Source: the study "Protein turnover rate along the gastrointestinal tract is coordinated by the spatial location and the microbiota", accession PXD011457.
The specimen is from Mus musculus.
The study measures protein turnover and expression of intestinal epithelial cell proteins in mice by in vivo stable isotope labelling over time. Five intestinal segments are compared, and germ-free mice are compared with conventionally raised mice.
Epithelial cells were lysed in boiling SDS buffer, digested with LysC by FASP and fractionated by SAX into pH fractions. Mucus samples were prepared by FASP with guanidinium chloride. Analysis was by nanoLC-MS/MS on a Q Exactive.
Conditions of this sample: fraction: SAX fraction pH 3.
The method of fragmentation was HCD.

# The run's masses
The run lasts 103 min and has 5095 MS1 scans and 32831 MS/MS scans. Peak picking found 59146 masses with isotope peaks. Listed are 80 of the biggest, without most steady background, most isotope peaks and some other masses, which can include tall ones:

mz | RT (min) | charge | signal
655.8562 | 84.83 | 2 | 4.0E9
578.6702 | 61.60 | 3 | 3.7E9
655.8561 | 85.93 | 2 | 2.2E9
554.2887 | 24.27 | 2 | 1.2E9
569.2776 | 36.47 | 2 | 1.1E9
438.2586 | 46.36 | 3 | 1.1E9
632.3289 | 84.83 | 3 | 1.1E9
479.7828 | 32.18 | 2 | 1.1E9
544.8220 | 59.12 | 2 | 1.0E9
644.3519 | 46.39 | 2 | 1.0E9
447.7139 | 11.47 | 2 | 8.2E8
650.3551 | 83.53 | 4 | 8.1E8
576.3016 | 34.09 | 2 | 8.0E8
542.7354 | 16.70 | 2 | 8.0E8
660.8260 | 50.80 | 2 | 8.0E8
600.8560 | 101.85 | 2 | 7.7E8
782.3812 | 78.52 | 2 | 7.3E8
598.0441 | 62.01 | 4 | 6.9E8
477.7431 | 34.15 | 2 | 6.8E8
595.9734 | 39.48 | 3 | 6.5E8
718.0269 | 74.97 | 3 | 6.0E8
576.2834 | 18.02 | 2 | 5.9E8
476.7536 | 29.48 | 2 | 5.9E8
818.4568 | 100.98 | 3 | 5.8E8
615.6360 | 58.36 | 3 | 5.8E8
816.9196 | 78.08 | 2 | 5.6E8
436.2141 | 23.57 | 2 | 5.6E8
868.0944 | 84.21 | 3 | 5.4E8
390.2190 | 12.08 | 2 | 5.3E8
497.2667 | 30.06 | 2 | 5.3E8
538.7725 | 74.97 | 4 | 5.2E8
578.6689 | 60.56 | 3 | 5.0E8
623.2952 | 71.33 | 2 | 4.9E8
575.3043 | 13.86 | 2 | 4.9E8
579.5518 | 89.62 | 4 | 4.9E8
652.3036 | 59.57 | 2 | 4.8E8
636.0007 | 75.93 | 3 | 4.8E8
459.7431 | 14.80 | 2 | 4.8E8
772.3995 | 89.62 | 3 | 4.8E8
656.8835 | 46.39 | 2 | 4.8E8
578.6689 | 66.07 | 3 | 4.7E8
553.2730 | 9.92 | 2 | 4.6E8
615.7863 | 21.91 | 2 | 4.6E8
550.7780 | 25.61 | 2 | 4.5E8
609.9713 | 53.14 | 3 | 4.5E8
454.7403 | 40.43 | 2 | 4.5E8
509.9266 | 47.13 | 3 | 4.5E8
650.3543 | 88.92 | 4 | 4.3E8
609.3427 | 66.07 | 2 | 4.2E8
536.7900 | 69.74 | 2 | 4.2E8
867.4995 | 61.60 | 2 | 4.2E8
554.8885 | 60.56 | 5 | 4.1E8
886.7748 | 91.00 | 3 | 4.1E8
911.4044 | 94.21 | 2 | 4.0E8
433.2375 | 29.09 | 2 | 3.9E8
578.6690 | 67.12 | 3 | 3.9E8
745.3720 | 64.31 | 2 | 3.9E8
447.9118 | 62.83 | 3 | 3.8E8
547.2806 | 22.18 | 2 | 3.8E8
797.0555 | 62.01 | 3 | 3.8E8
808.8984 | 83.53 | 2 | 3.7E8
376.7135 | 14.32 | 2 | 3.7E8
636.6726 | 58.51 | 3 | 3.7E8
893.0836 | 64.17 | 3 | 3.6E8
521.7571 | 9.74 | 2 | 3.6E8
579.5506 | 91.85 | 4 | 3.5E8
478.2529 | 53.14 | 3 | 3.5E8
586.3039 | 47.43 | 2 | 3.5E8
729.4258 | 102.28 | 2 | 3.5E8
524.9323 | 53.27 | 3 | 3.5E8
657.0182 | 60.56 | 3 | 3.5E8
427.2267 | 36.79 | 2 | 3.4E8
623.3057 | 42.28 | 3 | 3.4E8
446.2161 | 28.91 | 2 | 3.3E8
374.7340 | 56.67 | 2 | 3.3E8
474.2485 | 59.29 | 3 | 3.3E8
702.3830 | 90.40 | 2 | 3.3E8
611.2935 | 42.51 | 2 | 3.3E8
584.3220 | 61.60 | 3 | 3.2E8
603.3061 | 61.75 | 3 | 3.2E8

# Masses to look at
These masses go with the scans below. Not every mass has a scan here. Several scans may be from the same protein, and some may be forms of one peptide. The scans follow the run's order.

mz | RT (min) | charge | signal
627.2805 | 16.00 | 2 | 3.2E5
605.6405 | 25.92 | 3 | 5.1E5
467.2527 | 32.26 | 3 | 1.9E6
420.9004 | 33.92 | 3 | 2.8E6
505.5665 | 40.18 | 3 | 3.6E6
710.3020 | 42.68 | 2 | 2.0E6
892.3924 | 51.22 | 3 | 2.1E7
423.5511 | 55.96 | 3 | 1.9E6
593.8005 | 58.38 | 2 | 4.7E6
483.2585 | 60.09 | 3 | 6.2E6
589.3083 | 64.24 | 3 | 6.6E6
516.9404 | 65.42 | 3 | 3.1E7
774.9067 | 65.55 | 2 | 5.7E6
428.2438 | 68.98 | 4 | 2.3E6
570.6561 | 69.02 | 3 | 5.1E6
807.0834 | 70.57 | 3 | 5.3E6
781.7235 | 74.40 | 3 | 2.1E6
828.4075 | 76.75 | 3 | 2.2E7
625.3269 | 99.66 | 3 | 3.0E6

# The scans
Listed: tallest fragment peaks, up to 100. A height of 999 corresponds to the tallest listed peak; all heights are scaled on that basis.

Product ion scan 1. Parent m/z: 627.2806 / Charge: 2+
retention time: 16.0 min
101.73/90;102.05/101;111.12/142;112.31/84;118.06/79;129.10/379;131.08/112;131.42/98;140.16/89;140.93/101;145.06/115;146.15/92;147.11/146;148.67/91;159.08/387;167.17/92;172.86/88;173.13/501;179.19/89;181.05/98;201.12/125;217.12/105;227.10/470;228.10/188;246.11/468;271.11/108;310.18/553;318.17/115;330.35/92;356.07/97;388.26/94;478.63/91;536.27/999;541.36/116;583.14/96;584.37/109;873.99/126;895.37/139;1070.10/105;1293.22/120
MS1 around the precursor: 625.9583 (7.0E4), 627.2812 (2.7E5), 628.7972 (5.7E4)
Fragment matches: 147.11 y1, 310.18 y2, 536.27 y4, 895.37 y7, 159.08 b2, 246.11 b3, 129.10 y1-H2O, 228.10 b3-H2O, 131.08 a2, 145.06 int. GS, 173.13 int. SI-CO, 201.12 int. SI, 227.10 int. PE, 102.05 immonium E
ID: TGSIEDDPEYK
Assignment confidence: 99%

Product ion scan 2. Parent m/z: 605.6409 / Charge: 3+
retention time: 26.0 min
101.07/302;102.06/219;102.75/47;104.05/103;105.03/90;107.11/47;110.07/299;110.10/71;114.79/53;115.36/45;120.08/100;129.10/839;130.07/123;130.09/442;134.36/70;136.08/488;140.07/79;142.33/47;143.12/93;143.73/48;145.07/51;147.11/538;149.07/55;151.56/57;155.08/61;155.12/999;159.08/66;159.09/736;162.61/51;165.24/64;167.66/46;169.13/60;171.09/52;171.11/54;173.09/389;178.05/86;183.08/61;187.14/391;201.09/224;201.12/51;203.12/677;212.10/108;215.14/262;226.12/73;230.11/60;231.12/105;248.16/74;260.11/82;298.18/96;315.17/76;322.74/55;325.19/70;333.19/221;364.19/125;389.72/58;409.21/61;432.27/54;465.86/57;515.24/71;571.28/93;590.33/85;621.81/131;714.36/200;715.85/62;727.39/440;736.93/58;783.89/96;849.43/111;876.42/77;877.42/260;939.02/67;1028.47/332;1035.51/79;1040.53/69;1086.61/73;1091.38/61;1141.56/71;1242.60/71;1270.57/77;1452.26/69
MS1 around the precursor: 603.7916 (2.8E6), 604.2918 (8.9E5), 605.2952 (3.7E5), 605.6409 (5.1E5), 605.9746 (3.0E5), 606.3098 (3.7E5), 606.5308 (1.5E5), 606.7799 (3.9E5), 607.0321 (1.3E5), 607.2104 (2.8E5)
Fragment matches: 147.11 y1, 248.16 y2, 590.33 y5, 727.39 y6, 364.19 y6(2+), 1028.47 y9, 1141.56 y10, 571.28 y10(2+), 1242.60 y11, 621.81 y11(2+), 231.12 b2, 129.10 y1-H2O, 130.09 y1-NH3, 783.89 y14-H2O(2+), 849.43 y15-H2O(2+), 203.12 a2, 101.07 immonium Q, 102.06 immonium E, 104.05 immonium M, 110.07 immonium H
ID: VMQTLTLGEDHGRETK
Assignment confidence: 99%

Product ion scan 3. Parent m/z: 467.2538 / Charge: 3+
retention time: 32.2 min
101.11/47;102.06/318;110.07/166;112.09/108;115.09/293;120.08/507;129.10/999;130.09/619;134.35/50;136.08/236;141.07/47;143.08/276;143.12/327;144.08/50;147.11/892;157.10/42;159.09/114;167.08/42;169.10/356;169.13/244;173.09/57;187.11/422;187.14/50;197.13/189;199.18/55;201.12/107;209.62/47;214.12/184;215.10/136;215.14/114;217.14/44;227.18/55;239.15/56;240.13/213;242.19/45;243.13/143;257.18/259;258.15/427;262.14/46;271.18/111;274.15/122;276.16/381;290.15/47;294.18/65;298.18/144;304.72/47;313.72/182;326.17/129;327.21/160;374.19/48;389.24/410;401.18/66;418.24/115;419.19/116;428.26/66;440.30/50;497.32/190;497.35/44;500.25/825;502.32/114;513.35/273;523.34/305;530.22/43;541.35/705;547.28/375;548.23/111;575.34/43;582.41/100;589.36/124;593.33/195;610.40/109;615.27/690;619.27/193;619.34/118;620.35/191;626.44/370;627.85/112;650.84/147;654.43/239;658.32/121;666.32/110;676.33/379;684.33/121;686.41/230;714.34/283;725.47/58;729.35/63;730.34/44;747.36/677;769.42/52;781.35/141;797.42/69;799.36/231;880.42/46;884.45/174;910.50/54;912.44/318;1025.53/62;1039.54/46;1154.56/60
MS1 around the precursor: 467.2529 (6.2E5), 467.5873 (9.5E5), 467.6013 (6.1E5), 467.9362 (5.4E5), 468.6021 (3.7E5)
Fragment matches: 147.11 y1, 276.16 y2, 389.24 y3, 502.32 y4, 589.36 y5, 686.41 y6, 593.33 y10(2+), 650.84 y11(2+), 215.10 b2, 714.34 b6, 129.10 y1-H2O, 130.09 y1-NH3, 258.15 y2-H2O, 880.42 b8-H2O, 187.11 a2, 298.18 int. PSI, 401.18 int. RED, 500.25 int. DVRE, 101.11 immonium K, 102.06 immonium E, 112.09 immonium R-NH3
ID: VDVREDPSILEK
Assignment confidence: 99%
Probable second peptide in the scan: GIRLTIAEERDK, charge 3, m/z 467.60; its peaks: 262.14 y2, 327.21 b3, 418.24 y3, 440.30 b4, 541.35 b5, 547.28 y4, 654.43 b6, 676.33 y5, 725.47 b7, 747.36 y6

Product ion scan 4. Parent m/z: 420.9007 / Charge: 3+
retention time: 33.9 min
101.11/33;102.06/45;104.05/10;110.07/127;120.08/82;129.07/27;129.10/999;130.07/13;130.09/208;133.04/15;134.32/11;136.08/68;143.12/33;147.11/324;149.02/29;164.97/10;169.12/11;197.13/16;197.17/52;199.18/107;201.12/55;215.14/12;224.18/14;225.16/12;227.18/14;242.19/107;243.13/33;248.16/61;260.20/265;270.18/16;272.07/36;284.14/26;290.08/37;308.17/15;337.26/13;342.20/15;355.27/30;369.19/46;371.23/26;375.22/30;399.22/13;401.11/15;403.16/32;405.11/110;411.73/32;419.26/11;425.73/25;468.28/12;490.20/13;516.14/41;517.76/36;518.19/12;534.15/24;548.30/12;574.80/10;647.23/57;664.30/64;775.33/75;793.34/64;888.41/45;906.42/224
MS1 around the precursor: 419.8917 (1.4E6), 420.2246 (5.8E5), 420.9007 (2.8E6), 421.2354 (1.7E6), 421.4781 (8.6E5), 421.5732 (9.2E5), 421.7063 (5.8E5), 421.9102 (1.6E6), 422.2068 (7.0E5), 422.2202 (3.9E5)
Fragment matches: 147.11 y1, 260.20 y2, 375.22 y3, 664.30 y5, 793.34 y6, 906.42 y7, 517.76 y8(2+), 227.18 b2, 355.27 b3, 129.10 y1-H2O, 130.09 y1-NH3, 242.19 y2-H2O, 775.33 y6-H2O, 888.41 y7-H2O, 337.26 b3-H2O, 199.18 a2, 371.23 int. KLE, 403.16 int. LEC(cam), 405.11 int. C(cam)ED, 518.19 int. C(cam)EDI, 534.15 int. EC(cam)ED, 101.11 immonium K, 102.06 immonium E, 133.04 immonium C(cam)
ID: ILKLEC(cam)EDIK
Assignment confidence: 99%

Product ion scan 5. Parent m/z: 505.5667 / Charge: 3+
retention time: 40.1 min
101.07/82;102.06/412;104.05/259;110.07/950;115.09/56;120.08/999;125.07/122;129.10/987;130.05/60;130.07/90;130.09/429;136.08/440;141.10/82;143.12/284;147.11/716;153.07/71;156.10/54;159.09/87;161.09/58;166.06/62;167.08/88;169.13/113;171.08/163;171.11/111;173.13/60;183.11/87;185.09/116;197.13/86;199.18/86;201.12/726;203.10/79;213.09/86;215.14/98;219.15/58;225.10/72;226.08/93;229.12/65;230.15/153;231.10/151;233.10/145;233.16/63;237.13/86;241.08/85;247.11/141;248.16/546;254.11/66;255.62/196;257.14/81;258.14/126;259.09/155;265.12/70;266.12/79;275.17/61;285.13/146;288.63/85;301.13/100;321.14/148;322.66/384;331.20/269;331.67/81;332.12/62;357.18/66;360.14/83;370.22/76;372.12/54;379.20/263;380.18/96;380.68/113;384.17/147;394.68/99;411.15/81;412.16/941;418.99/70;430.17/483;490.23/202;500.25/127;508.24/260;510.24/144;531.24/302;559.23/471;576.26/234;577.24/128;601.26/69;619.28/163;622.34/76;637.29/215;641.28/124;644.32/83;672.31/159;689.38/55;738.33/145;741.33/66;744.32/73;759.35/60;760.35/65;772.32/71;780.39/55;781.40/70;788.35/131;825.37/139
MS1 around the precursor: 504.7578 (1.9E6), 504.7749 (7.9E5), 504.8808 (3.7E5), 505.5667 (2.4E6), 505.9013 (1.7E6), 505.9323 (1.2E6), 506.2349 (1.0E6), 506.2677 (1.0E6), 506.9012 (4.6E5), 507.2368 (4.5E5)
Fragment matches: 147.11 y1, 248.16 y2, 379.20 y3, 508.24 y4, 637.29 y5, 738.33 y6, 825.37 y7, 430.17 b3, 577.24 b4, 129.10 y1-H2O, 130.09 y1-NH3, 230.15 y2-H2O, 490.23 y4-H2O, 619.28 y5-H2O, 412.16 b3-H2O, 559.23 b4-H2O, 672.31 b5-H2O, 759.35 b6-H2O, 380.18 b6-H2O(2+), 102.06 a1, 265.12 a2, 173.13 int. IS-CO, 183.11 int. IS-H2O, 201.12 int. IS, 203.10 int. TE-CO, 213.09 int. TE-H2O, 231.10 int. TE, 233.10 int. MT, 241.08 int. EE-H2O, 257.14 int. HF-CO, 259.09 int. EE, 285.13 int. HF, 301.13 int. YH, 360.14 int. TEE, 104.05 immonium M, 110.07 immonium H, 120.08 immonium F, 136.08 immonium Y
ID: EYHFISTEEMTK
Assignment confidence: 99%

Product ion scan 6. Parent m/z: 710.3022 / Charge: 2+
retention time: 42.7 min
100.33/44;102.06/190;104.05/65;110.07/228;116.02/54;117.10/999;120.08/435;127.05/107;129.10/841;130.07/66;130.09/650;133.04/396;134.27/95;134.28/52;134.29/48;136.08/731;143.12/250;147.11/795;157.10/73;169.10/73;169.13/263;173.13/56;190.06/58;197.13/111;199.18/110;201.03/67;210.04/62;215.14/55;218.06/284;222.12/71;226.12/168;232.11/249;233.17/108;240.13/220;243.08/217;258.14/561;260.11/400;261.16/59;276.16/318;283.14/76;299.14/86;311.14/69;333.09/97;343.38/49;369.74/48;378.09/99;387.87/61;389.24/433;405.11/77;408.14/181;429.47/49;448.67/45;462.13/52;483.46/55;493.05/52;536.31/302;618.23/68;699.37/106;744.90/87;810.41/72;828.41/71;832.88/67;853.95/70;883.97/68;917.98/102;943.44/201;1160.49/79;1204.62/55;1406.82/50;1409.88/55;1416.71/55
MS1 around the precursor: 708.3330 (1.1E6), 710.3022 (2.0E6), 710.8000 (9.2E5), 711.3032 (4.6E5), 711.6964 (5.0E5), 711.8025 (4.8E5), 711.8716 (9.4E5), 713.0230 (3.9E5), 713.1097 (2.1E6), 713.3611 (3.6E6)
Fragment matches: 147.11 y1, 276.16 y2, 389.24 y3, 536.31 y4, 699.37 y5, 828.41 y6, 943.44 y7, 1160.49 y9, 260.11 b2, 129.10 y1-H2O, 130.09 y1-NH3, 258.14 y2-H2O, 232.11 a2, 190.06 int. C(cam)G-CO, 218.06 int. C(cam)G, 233.17 int. FL-CO, 261.16 int. FL, 283.14 int. YF-CO, 311.14 int. YF, 333.09 int. GC(cam)D, 378.09 int. C(cam)GC(cam), 405.11 int. C(cam)DE, 408.14 int. DEY, 462.13 int. GC(cam)DE, 102.06 immonium E, 120.08 immonium F, 133.04 immonium C(cam), 136.08 immonium Y
ID: VC(cam)GC(cam)DEYFLEK
Assignment confidence: 99%

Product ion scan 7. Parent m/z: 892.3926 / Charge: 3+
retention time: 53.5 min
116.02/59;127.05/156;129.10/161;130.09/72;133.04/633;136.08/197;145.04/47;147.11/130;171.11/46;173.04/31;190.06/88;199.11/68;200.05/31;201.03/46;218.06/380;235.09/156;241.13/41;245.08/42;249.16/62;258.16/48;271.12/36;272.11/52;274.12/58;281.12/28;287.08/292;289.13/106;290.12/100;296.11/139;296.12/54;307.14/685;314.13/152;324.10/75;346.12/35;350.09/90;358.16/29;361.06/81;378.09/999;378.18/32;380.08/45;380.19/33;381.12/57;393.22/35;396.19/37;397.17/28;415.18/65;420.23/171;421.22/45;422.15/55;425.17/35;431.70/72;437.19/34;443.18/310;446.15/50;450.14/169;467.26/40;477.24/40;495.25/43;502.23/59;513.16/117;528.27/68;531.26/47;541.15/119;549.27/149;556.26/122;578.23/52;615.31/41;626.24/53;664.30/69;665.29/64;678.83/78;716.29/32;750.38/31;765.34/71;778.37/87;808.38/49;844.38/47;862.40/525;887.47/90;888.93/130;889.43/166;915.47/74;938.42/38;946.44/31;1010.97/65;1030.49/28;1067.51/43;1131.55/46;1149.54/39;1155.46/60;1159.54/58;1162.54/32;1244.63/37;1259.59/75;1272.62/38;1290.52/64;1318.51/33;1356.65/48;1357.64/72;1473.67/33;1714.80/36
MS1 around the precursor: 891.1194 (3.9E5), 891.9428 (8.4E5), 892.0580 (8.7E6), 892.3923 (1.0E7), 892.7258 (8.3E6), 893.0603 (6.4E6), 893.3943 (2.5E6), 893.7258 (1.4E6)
Fragment matches: no assignments
ID: no peptide assigned
Several fragments fit a peptide of similar m/z: C(cam)GC(cam)YIEDTRYPPGGSVPTDEIC(cam)K, charge 3, m/z 892.06; its peaks: 147.11 y1, 218.06 b2, 307.14 y2, 378.09 b3, 420.23 y3, 541.15 b4, 549.27 y4, 664.30 y5, 765.34 y6, 862.40 y7, 1155.46 b9, 1162.54 y11, 1259.59 y12, 1318.51 b10, 1356.65 y13

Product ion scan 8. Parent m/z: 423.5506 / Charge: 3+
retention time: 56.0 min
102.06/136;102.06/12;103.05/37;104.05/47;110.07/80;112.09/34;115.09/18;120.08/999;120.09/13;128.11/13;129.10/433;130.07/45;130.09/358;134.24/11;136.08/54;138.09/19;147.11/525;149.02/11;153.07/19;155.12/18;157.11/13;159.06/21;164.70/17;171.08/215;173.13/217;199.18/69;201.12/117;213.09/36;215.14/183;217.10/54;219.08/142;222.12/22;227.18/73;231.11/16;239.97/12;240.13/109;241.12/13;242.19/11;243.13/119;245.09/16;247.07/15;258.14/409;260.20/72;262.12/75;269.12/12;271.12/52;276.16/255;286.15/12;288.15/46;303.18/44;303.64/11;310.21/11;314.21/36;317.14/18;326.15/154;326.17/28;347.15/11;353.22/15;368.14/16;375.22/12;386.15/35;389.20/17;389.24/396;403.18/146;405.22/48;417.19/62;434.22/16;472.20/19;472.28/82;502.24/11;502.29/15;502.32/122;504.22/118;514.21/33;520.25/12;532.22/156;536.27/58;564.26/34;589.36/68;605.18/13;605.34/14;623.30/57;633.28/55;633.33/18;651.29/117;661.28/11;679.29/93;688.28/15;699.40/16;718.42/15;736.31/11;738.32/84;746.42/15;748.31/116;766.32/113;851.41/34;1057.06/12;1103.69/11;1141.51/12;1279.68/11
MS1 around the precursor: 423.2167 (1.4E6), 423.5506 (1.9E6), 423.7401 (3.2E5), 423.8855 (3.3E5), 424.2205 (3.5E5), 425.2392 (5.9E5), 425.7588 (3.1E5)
Fragment matches: 147.11 y1, 276.16 y2, 389.24 y3, 502.32 y4, 589.36 y5, 247.07 b2, 403.18 b3, 532.22 b4, 679.29 b5, 766.32 b6, 129.10 y1-H2O, 130.09 y1-NH3, 258.14 y2-H2O, 386.15 b3-NH3, 514.21 b4-H2O, 661.28 b5-H2O, 748.31 b6-H2O, 219.08 a2, 504.22 a4, 651.29 a5, 738.32 a6, 173.13 int. SI-CO, 199.18 int. IL-CO, 201.12 int. SI, 215.14 int. LE-CO, 227.18 int. IL, 243.13 int. LE, 286.15 int. RE, 288.15 int. MR, 314.21 int. SIL, 417.19 int. MRE, 520.25 int. REFS, 564.26 int. MREF, 102.06 immonium E, 104.05 immonium M, 112.09 immonium R-NH3, 120.08 immonium F
ID: DMREFSILEK at M+1
Assignment confidence: 99%

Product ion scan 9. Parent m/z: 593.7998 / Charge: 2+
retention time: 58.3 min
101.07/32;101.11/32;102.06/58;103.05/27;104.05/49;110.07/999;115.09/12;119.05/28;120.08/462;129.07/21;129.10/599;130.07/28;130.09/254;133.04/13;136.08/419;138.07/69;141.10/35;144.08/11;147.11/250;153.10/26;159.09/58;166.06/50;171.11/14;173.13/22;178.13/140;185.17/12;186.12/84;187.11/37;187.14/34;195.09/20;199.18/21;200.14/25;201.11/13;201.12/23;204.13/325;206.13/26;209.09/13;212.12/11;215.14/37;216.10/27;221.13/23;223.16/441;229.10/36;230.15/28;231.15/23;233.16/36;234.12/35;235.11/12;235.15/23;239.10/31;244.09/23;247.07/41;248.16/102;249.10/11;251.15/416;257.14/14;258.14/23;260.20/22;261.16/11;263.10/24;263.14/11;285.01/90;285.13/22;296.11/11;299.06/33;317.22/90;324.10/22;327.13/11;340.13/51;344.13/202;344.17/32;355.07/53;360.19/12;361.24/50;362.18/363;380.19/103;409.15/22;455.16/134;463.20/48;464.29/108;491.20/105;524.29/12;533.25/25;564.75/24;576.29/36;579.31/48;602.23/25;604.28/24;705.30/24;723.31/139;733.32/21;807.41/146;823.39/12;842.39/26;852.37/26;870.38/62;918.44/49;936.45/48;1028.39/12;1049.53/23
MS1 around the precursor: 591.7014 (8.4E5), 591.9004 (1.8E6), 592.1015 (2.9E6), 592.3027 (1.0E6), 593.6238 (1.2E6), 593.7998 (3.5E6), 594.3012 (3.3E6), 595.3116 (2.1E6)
Fragment matches: 147.11 y1, 204.13 y2, 317.22 y3, 464.29 y4, 579.31 y5, 807.41 y7, 936.45 y8, 1049.53 y9, 251.15 b2, 380.19 b3, 723.31 b6, 870.38 b7, 129.10 y1-H2O, 130.09 y1-NH3, 186.12 y2-H2O, 187.11 y2-NH3, 918.44 y8-H2O, 362.18 b3-H2O, 705.30 b6-H2O, 852.37 b7-H2O, 223.16 a2, 842.39 a7, 171.11 int. LG, 201.11 int. PM-CO, 229.10 int. PM, 233.16 int. FL-CO, 235.11 int. DF-CO, 247.07 int. MD, 261.16 int. FL, 263.10 int. DF, 344.13 int. PMD, 491.20 int. PMDF, 604.28 int. PMDFL, 101.11 immonium K, 102.06 immonium E, 104.05 immonium M, 110.07 immonium H, 120.08 immonium F
ID: HLEPMDFLGK
Assignment confidence: 99%

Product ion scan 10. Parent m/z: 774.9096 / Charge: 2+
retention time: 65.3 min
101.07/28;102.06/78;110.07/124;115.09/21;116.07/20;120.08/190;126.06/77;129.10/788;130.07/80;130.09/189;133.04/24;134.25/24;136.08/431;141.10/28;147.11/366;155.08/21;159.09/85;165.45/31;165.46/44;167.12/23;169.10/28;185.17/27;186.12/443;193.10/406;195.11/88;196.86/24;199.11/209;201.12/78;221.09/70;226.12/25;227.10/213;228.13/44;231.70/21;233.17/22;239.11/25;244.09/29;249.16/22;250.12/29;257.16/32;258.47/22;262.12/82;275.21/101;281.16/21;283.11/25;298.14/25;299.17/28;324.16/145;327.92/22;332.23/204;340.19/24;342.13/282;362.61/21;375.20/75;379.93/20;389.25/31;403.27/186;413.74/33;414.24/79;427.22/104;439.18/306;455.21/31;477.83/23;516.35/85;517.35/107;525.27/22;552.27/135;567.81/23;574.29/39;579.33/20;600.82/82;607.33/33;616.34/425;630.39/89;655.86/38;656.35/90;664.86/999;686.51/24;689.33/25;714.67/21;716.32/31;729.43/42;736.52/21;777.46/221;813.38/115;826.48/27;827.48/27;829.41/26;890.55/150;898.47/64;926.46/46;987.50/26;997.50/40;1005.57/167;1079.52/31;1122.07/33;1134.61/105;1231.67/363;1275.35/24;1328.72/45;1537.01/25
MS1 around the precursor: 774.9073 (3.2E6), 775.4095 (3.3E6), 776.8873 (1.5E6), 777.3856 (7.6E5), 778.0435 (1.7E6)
Fragment matches: 147.11 y1, 275.21 y2, 332.23 y3, 403.27 y4, 516.35 y5, 630.39 y6, 777.46 y7, 890.55 y8, 1005.57 y9, 1134.61 y10, 567.81 y10(2+), 1231.67 y11, 616.34 y11(2+), 1328.72 y12, 664.86 y12(2+), 221.09 b2, 129.10 y1-H2O, 130.09 y1-NH3, 607.33 y11-H2O(2+), 655.86 y12-H2O(2+), 656.35 y12-NH3(2+), 193.10 a2, 167.12 int. PP-CO, 186.12 int. GK, 195.11 int. PP, 199.11 int. PE-CO, 227.10 int. PE, 228.13 int. NL, 257.16 int. AGK, 262.12 int. FN, 299.17 int. NLA, 324.16 int. PPE, 342.13 int. PED, 375.20 int. IFN, 439.18 int. PPED, 455.21 int. PEDI, 552.27 int. PPEDI, 716.32 int. PEDIFN, 102.06 immonium E, 120.08 immonium F, 136.08 immonium Y
ID: GYPPEDIFNLAGKK
Assignment confidence: 99%

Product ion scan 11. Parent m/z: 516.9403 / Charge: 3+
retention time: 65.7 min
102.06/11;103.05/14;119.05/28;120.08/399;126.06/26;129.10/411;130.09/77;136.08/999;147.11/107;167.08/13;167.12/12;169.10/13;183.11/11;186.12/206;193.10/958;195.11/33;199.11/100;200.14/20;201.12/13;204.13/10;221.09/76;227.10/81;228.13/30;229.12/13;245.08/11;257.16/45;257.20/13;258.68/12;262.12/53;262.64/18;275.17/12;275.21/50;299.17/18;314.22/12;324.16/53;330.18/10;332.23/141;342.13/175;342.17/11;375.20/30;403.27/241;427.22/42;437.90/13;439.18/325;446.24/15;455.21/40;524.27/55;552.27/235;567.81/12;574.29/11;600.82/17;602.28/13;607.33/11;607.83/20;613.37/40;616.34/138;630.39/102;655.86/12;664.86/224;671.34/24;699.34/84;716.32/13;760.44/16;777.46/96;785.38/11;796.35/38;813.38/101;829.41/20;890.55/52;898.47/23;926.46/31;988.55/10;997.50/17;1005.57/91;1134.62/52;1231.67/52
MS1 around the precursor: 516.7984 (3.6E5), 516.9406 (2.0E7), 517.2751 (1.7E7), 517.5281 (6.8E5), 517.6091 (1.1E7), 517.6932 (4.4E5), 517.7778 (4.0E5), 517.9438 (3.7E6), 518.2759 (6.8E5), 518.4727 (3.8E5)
Same neutral mass as scan 10, in a different charge state and at about the same time. Shared peaks include that scan's y7, y8, y9, y10, y10(2+), y11, y11(2+) and y12(2+).
Fragment matches: 147.11 y1, 275.21 y2, 332.23 y3, 403.27 y4, 258.68 y5(2+), 630.39 y6, 777.46 y7, 890.55 y8, 1005.57 y9, 1134.62 y10, 567.81 y10(2+), 1231.67 y11, 616.34 y11(2+), 664.86 y12(2+), 221.09 b2, 129.10 y1-H2O, 130.09 y1-NH3, 257.20 y2-H2O, 314.22 y3-H2O, 613.37 y6-NH3, 760.44 y7-NH3, 988.55 y9-NH3, 607.33 y11-H2O(2+), 607.83 y11-NH3(2+), 655.86 y12-H2O(2+), 193.10 a2, 167.12 int. PP-CO, 186.12 int. GK, 195.11 int. PP, 199.11 int. PE-CO, 200.14 int. NL-CO, 201.12 int. DI-CO, 227.10 int. PE, 228.13 int. NL, 229.12 int. DI, 245.08 int. ED, 257.16 int. AGK, 262.12 int. FN, 299.17 int. NLA, 324.16 int. PPE, 342.13 int. PED, 375.20 int. IFN, 439.18 int. PPED, 446.24 int. FNLA, 455.21 int. PEDI, 552.27 int. PPEDI, 602.28 int. PEDIF, 699.34 int. PPEDIF, 102.06 immonium E, 120.08 immonium F, 136.08 immonium Y
ID: GYPPEDIFNLAGKK
Assignment confidence: 99%

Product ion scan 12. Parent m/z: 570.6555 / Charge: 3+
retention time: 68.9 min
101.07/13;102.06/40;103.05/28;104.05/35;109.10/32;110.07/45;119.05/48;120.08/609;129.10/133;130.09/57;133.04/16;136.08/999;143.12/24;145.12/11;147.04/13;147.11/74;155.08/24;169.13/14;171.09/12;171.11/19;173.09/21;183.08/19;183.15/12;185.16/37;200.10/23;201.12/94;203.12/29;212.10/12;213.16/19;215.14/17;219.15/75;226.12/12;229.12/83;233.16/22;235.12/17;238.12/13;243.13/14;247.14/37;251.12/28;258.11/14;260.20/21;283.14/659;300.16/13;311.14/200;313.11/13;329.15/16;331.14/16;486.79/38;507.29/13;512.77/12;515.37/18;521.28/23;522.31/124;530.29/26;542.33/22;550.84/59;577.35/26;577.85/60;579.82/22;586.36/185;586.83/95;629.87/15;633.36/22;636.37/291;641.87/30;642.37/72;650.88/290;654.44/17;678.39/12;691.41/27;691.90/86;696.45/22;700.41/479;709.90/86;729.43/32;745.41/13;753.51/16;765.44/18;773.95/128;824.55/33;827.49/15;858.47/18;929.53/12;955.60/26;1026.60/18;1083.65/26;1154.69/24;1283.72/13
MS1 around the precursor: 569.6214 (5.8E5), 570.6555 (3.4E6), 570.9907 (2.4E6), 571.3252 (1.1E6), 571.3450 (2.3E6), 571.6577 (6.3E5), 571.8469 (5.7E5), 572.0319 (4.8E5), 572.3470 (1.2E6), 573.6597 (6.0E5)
Fragment matches: 147.11 y1, 260.20 y2, 515.37 y4, 550.84 y10(2+), 586.36 y11(2+), 650.88 y12(2+), 700.41 y13(2+), 773.95 y14(2+), 311.14 b2, 129.10 y1-H2O, 130.09 y1-NH3, 654.44 y5-NH3, 753.51 y6-NH3, 824.55 y7-NH3, 1083.65 y10-NH3, 542.33 y10-NH3(2+), 1154.69 y11-NH3, 577.85 y11-NH3(2+), 1283.72 y12-NH3, 641.87 y12-H2O(2+), 642.37 y12-NH3(2+), 691.41 y13-H2O(2+), 691.90 y13-NH3(2+), 765.44 y14-NH3(2+), 283.14 a2, 143.12 int. AV-CO, 171.11 int. AV, 185.16 int. VL-CO, 200.10 int. AGA, 201.12 int. VE-CO, 213.16 int. VL, 219.15 int. FV-CO, 229.12 int. VE, 247.14 int. FV, 258.11 int. EAG, 300.16 int. VEA, 329.15 int. EAGA, 331.14 int. AGAM, 102.06 immonium E, 104.05 immonium M, 120.08 immonium F, 136.08 immonium Y
ID: YFVEAGAMAVRRVLK
Assignment confidence: 99%

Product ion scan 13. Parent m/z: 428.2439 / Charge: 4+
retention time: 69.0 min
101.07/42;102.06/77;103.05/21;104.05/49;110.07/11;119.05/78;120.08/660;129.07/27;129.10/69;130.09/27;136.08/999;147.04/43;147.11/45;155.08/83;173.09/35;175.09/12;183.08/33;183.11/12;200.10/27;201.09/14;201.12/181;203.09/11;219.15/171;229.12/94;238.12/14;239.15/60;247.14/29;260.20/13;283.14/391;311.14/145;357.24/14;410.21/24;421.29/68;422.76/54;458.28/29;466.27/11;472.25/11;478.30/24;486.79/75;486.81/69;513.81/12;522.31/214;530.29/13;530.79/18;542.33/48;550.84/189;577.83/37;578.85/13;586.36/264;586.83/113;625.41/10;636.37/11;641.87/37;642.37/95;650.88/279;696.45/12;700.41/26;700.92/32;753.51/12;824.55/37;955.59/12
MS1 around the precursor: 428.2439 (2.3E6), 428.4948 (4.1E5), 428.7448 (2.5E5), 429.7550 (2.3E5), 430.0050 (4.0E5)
Same neutral mass as scan 12, in a different charge state and at about the same time. Recurring here: that scan's b2, y1, y2, y10(2+), y11(2+), y12(2+) and y13(2+).
Fragment matches: 147.11 y1, 260.20 y2, 421.29 y7(2+), 486.81 y8(2+), 550.84 y10(2+), 586.36 y11(2+), 650.88 y12(2+), 700.41 y13(2+), 311.14 b2, 410.21 b3, 129.10 y1-H2O, 130.09 y1-NH3, 753.51 y6-NH3, 824.55 y7-NH3, 955.59 y8-NH3, 478.30 y8-NH3(2+), 513.81 y9-NH3(2+), 542.33 y10-NH3(2+), 641.87 y12-H2O(2+), 642.37 y12-NH3(2+), 283.14 a2, 101.07 int. AG-CO, 129.07 int. AG, 173.09 int. EA-CO, 175.09 int. AM-CO, 183.08 int. EA-H2O, 200.10 int. AGA, 201.09 int. EA, 201.12 int. VE-CO, 203.09 int. AM, 219.15 int. FV-CO, 229.12 int. VE, 247.14 int. FV, 102.06 immonium E, 104.05 immonium M, 120.08 immonium F, 136.08 immonium Y, 700.92 y13(2+) 13C
ID: YFVEAGAMAVRRVLK
Assignment confidence: 99%

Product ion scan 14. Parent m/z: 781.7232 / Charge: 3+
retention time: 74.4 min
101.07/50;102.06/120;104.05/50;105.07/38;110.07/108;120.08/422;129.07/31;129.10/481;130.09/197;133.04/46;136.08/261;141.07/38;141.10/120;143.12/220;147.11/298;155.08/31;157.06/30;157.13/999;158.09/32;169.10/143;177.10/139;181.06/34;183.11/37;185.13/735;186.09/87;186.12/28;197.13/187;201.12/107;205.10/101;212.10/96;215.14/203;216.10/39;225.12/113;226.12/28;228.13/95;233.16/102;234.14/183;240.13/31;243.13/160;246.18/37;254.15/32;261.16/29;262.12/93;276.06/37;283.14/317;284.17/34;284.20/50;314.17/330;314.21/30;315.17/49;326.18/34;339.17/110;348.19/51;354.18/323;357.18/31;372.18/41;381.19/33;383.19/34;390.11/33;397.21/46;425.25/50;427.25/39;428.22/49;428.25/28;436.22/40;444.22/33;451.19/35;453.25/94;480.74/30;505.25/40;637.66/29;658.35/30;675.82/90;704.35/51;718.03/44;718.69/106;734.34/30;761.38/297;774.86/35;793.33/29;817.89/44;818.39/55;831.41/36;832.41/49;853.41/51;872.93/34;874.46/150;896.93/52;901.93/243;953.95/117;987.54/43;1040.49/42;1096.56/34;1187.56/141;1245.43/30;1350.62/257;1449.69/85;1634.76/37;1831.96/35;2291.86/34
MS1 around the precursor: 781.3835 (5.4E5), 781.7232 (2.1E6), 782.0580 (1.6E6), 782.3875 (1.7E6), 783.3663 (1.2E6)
Fragment matches: 147.11 y1, 234.14 y2, 397.21 y3, 1040.49 y9, 1187.56 y10, 1350.62 y11, 675.82 y11(2+), 1449.69 y12, 1634.76 y14, 817.89 y14(2+), 853.41 y15(2+), 901.93 y16(2+), 185.13 b2, 314.17 b3, 427.25 b4, 129.10 y1-H2O, 130.09 y1-NH3, 157.13 a2, 141.10 int. PA-CO, 158.09 int. AN-CO, 169.10 int. PA, 186.09 int. AN, 212.10 int. NP, 215.14 int. IE-CO, 225.12 int. IE-H2O, 228.13 int. LN, 243.13 int. IE, 283.14 int. NPA, 339.17 int. ELN-H2O, 354.18 int. PANA, 357.18 int. ELN, 453.25 int. PANAV, 102.06 immonium E, 120.08 immonium F, 133.04 immonium C(cam), 136.08 immonium Y, 818.39 y14(2+) 13C
ID: AIELNPANAVYFC(cam)NRAAAYSK
Assignment confidence: 99%

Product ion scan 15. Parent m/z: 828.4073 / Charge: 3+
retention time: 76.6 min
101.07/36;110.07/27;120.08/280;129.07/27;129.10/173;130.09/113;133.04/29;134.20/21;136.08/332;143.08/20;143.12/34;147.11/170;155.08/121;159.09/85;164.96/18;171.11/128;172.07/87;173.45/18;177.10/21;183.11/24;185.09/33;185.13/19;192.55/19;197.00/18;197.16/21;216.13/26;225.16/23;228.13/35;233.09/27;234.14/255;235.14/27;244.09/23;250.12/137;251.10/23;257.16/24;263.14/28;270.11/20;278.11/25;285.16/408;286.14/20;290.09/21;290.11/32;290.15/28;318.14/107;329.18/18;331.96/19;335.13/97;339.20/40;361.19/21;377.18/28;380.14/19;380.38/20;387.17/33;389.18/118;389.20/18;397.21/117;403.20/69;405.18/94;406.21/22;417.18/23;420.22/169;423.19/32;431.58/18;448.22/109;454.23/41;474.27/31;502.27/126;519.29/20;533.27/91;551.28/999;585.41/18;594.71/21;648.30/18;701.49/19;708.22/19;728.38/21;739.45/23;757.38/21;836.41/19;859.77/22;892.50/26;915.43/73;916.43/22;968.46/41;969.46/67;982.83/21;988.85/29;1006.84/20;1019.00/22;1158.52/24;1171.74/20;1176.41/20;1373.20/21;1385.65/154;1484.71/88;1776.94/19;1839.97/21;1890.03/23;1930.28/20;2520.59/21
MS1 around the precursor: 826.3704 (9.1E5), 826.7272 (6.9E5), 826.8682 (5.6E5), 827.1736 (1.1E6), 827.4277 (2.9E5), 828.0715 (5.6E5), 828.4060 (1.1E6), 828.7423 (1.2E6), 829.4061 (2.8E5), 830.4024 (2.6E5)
Fragment matches: 147.11 y1, 234.14 y2, 397.21 y3, 454.23 y4, 551.28 y5, 836.41 y8, 968.46 y18(2+), 171.11 b2, 285.16 b3, 448.22 b4, 129.10 y1-H2O, 130.09 y1-NH3, 216.13 y2-H2O, 533.27 y5-H2O, 648.30 y6-H2O, 757.38 b8-NH3, 143.12 a2, 257.16 a3, 420.22 a4, 129.07 int. GA, 155.08 int. PG, 172.07 int. GN, 185.13 int. AI, 228.13 int. VQ, 233.09 int. YS-H2O, 235.14 int. YV-CO, 244.09 int. QD, 250.12 int. NY-CO, 251.10 int. YS, 263.14 int. YV, 270.11 int. DPG, 278.11 int. NY, 286.14 int. GID, 318.14 int. PGY, 335.13 int. GNY, 377.18 int. NYV, 405.18 int. PGYS, 101.07 immonium Q, 133.04 immonium C(cam), 136.08 immonium Y
ID: LGNYVGAVQDC(cam)ERAIGIDPGYSK at M+1
Assignment confidence: 90%

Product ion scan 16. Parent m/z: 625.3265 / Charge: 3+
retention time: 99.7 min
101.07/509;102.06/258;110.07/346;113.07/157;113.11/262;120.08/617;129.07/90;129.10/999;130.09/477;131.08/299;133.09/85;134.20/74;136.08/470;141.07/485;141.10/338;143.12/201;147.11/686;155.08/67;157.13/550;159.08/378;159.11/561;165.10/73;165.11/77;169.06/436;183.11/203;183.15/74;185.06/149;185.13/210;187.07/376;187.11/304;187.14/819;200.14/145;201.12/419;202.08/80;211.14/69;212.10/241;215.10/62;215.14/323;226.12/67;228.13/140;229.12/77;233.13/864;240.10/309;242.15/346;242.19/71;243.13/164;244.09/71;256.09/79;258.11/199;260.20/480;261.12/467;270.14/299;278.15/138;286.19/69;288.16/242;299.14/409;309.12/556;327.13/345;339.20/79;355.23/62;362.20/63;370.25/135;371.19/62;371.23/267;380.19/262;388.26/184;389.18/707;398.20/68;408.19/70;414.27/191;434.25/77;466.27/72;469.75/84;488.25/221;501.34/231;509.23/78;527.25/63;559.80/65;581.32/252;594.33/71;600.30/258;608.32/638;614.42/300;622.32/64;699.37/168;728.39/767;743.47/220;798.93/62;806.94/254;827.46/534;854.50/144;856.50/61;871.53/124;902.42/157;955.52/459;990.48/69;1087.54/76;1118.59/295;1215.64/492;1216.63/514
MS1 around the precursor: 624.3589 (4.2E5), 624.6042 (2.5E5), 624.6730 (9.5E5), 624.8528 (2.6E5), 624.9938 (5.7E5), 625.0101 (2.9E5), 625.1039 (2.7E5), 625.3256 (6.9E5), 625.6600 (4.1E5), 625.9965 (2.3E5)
Fragment matches: no assignments
ID: no peptide assigned
Several fragments fit a peptide of similar m/z: EGASVTLPYQVFFMRK, charge 3, m/z 624.99; its peaks: 147.11 y1, 187.07 b2, 258.11 b3, 434.25 y3, 581.32 y4, 728.39 y5, 827.46 y6, 955.52 y7, 1118.59 y8, 1215.64 y9

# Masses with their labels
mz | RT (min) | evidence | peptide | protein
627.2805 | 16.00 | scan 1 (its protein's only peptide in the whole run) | TGSIEDDPEYK | Upf3a (rests on one peptide)
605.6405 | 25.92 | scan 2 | VMQTLTLGEDHGRETK | Mki67
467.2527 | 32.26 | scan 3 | VDVREDPSILEK | Mki67
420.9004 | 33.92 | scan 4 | ILKLEC(cam)EDIK | Mki67
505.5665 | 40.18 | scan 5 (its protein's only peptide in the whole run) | EYHFISTEEMTK | Mpp1 (rests on one peptide)
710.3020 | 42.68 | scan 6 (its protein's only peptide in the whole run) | VC(cam)GC(cam)DEYFLEK | Pik3ca (rests on one peptide)
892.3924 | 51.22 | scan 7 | unlabelled | -
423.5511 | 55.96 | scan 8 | DMREFSILEK at M+1 | Mki67
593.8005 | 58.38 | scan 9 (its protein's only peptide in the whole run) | HLEPMDFLGK | Noxa1 (rests on one peptide)
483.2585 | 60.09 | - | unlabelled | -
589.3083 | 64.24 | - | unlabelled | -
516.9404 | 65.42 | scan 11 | GYPPEDIFNLAGKK | Nans
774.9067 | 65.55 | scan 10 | GYPPEDIFNLAGKK | Nans
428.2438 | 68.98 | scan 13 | YFVEAGAMAVRRVLK | Tcp1
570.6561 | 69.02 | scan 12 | YFVEAGAMAVRRVLK | Tcp1
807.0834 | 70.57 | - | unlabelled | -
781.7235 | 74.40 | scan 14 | AIELNPANAVYFC(cam)NRAAAYSK | Sgta
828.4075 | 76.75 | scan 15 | LGNYVGAVQDC(cam)ERAIGIDPGYSK at M+1 | Sgta
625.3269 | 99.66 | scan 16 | unlabelled | -

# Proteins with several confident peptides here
- Scans 2, 3, 4 and 8: 4 peptides of Proliferation marker protein Ki-67 (Mki67, E9PVX6). These scans cover residues 1048-1057, 1848-1857, 2088-2099 and 2345-2360 of its 3177 residues.
- Scans 14 and 15: 2 peptides of Small glutamine-rich tetratricopeptide repeat-containing protein alpha (Sgta, Q8BJU0). These scans cover residues 118-161 of its 315 residues.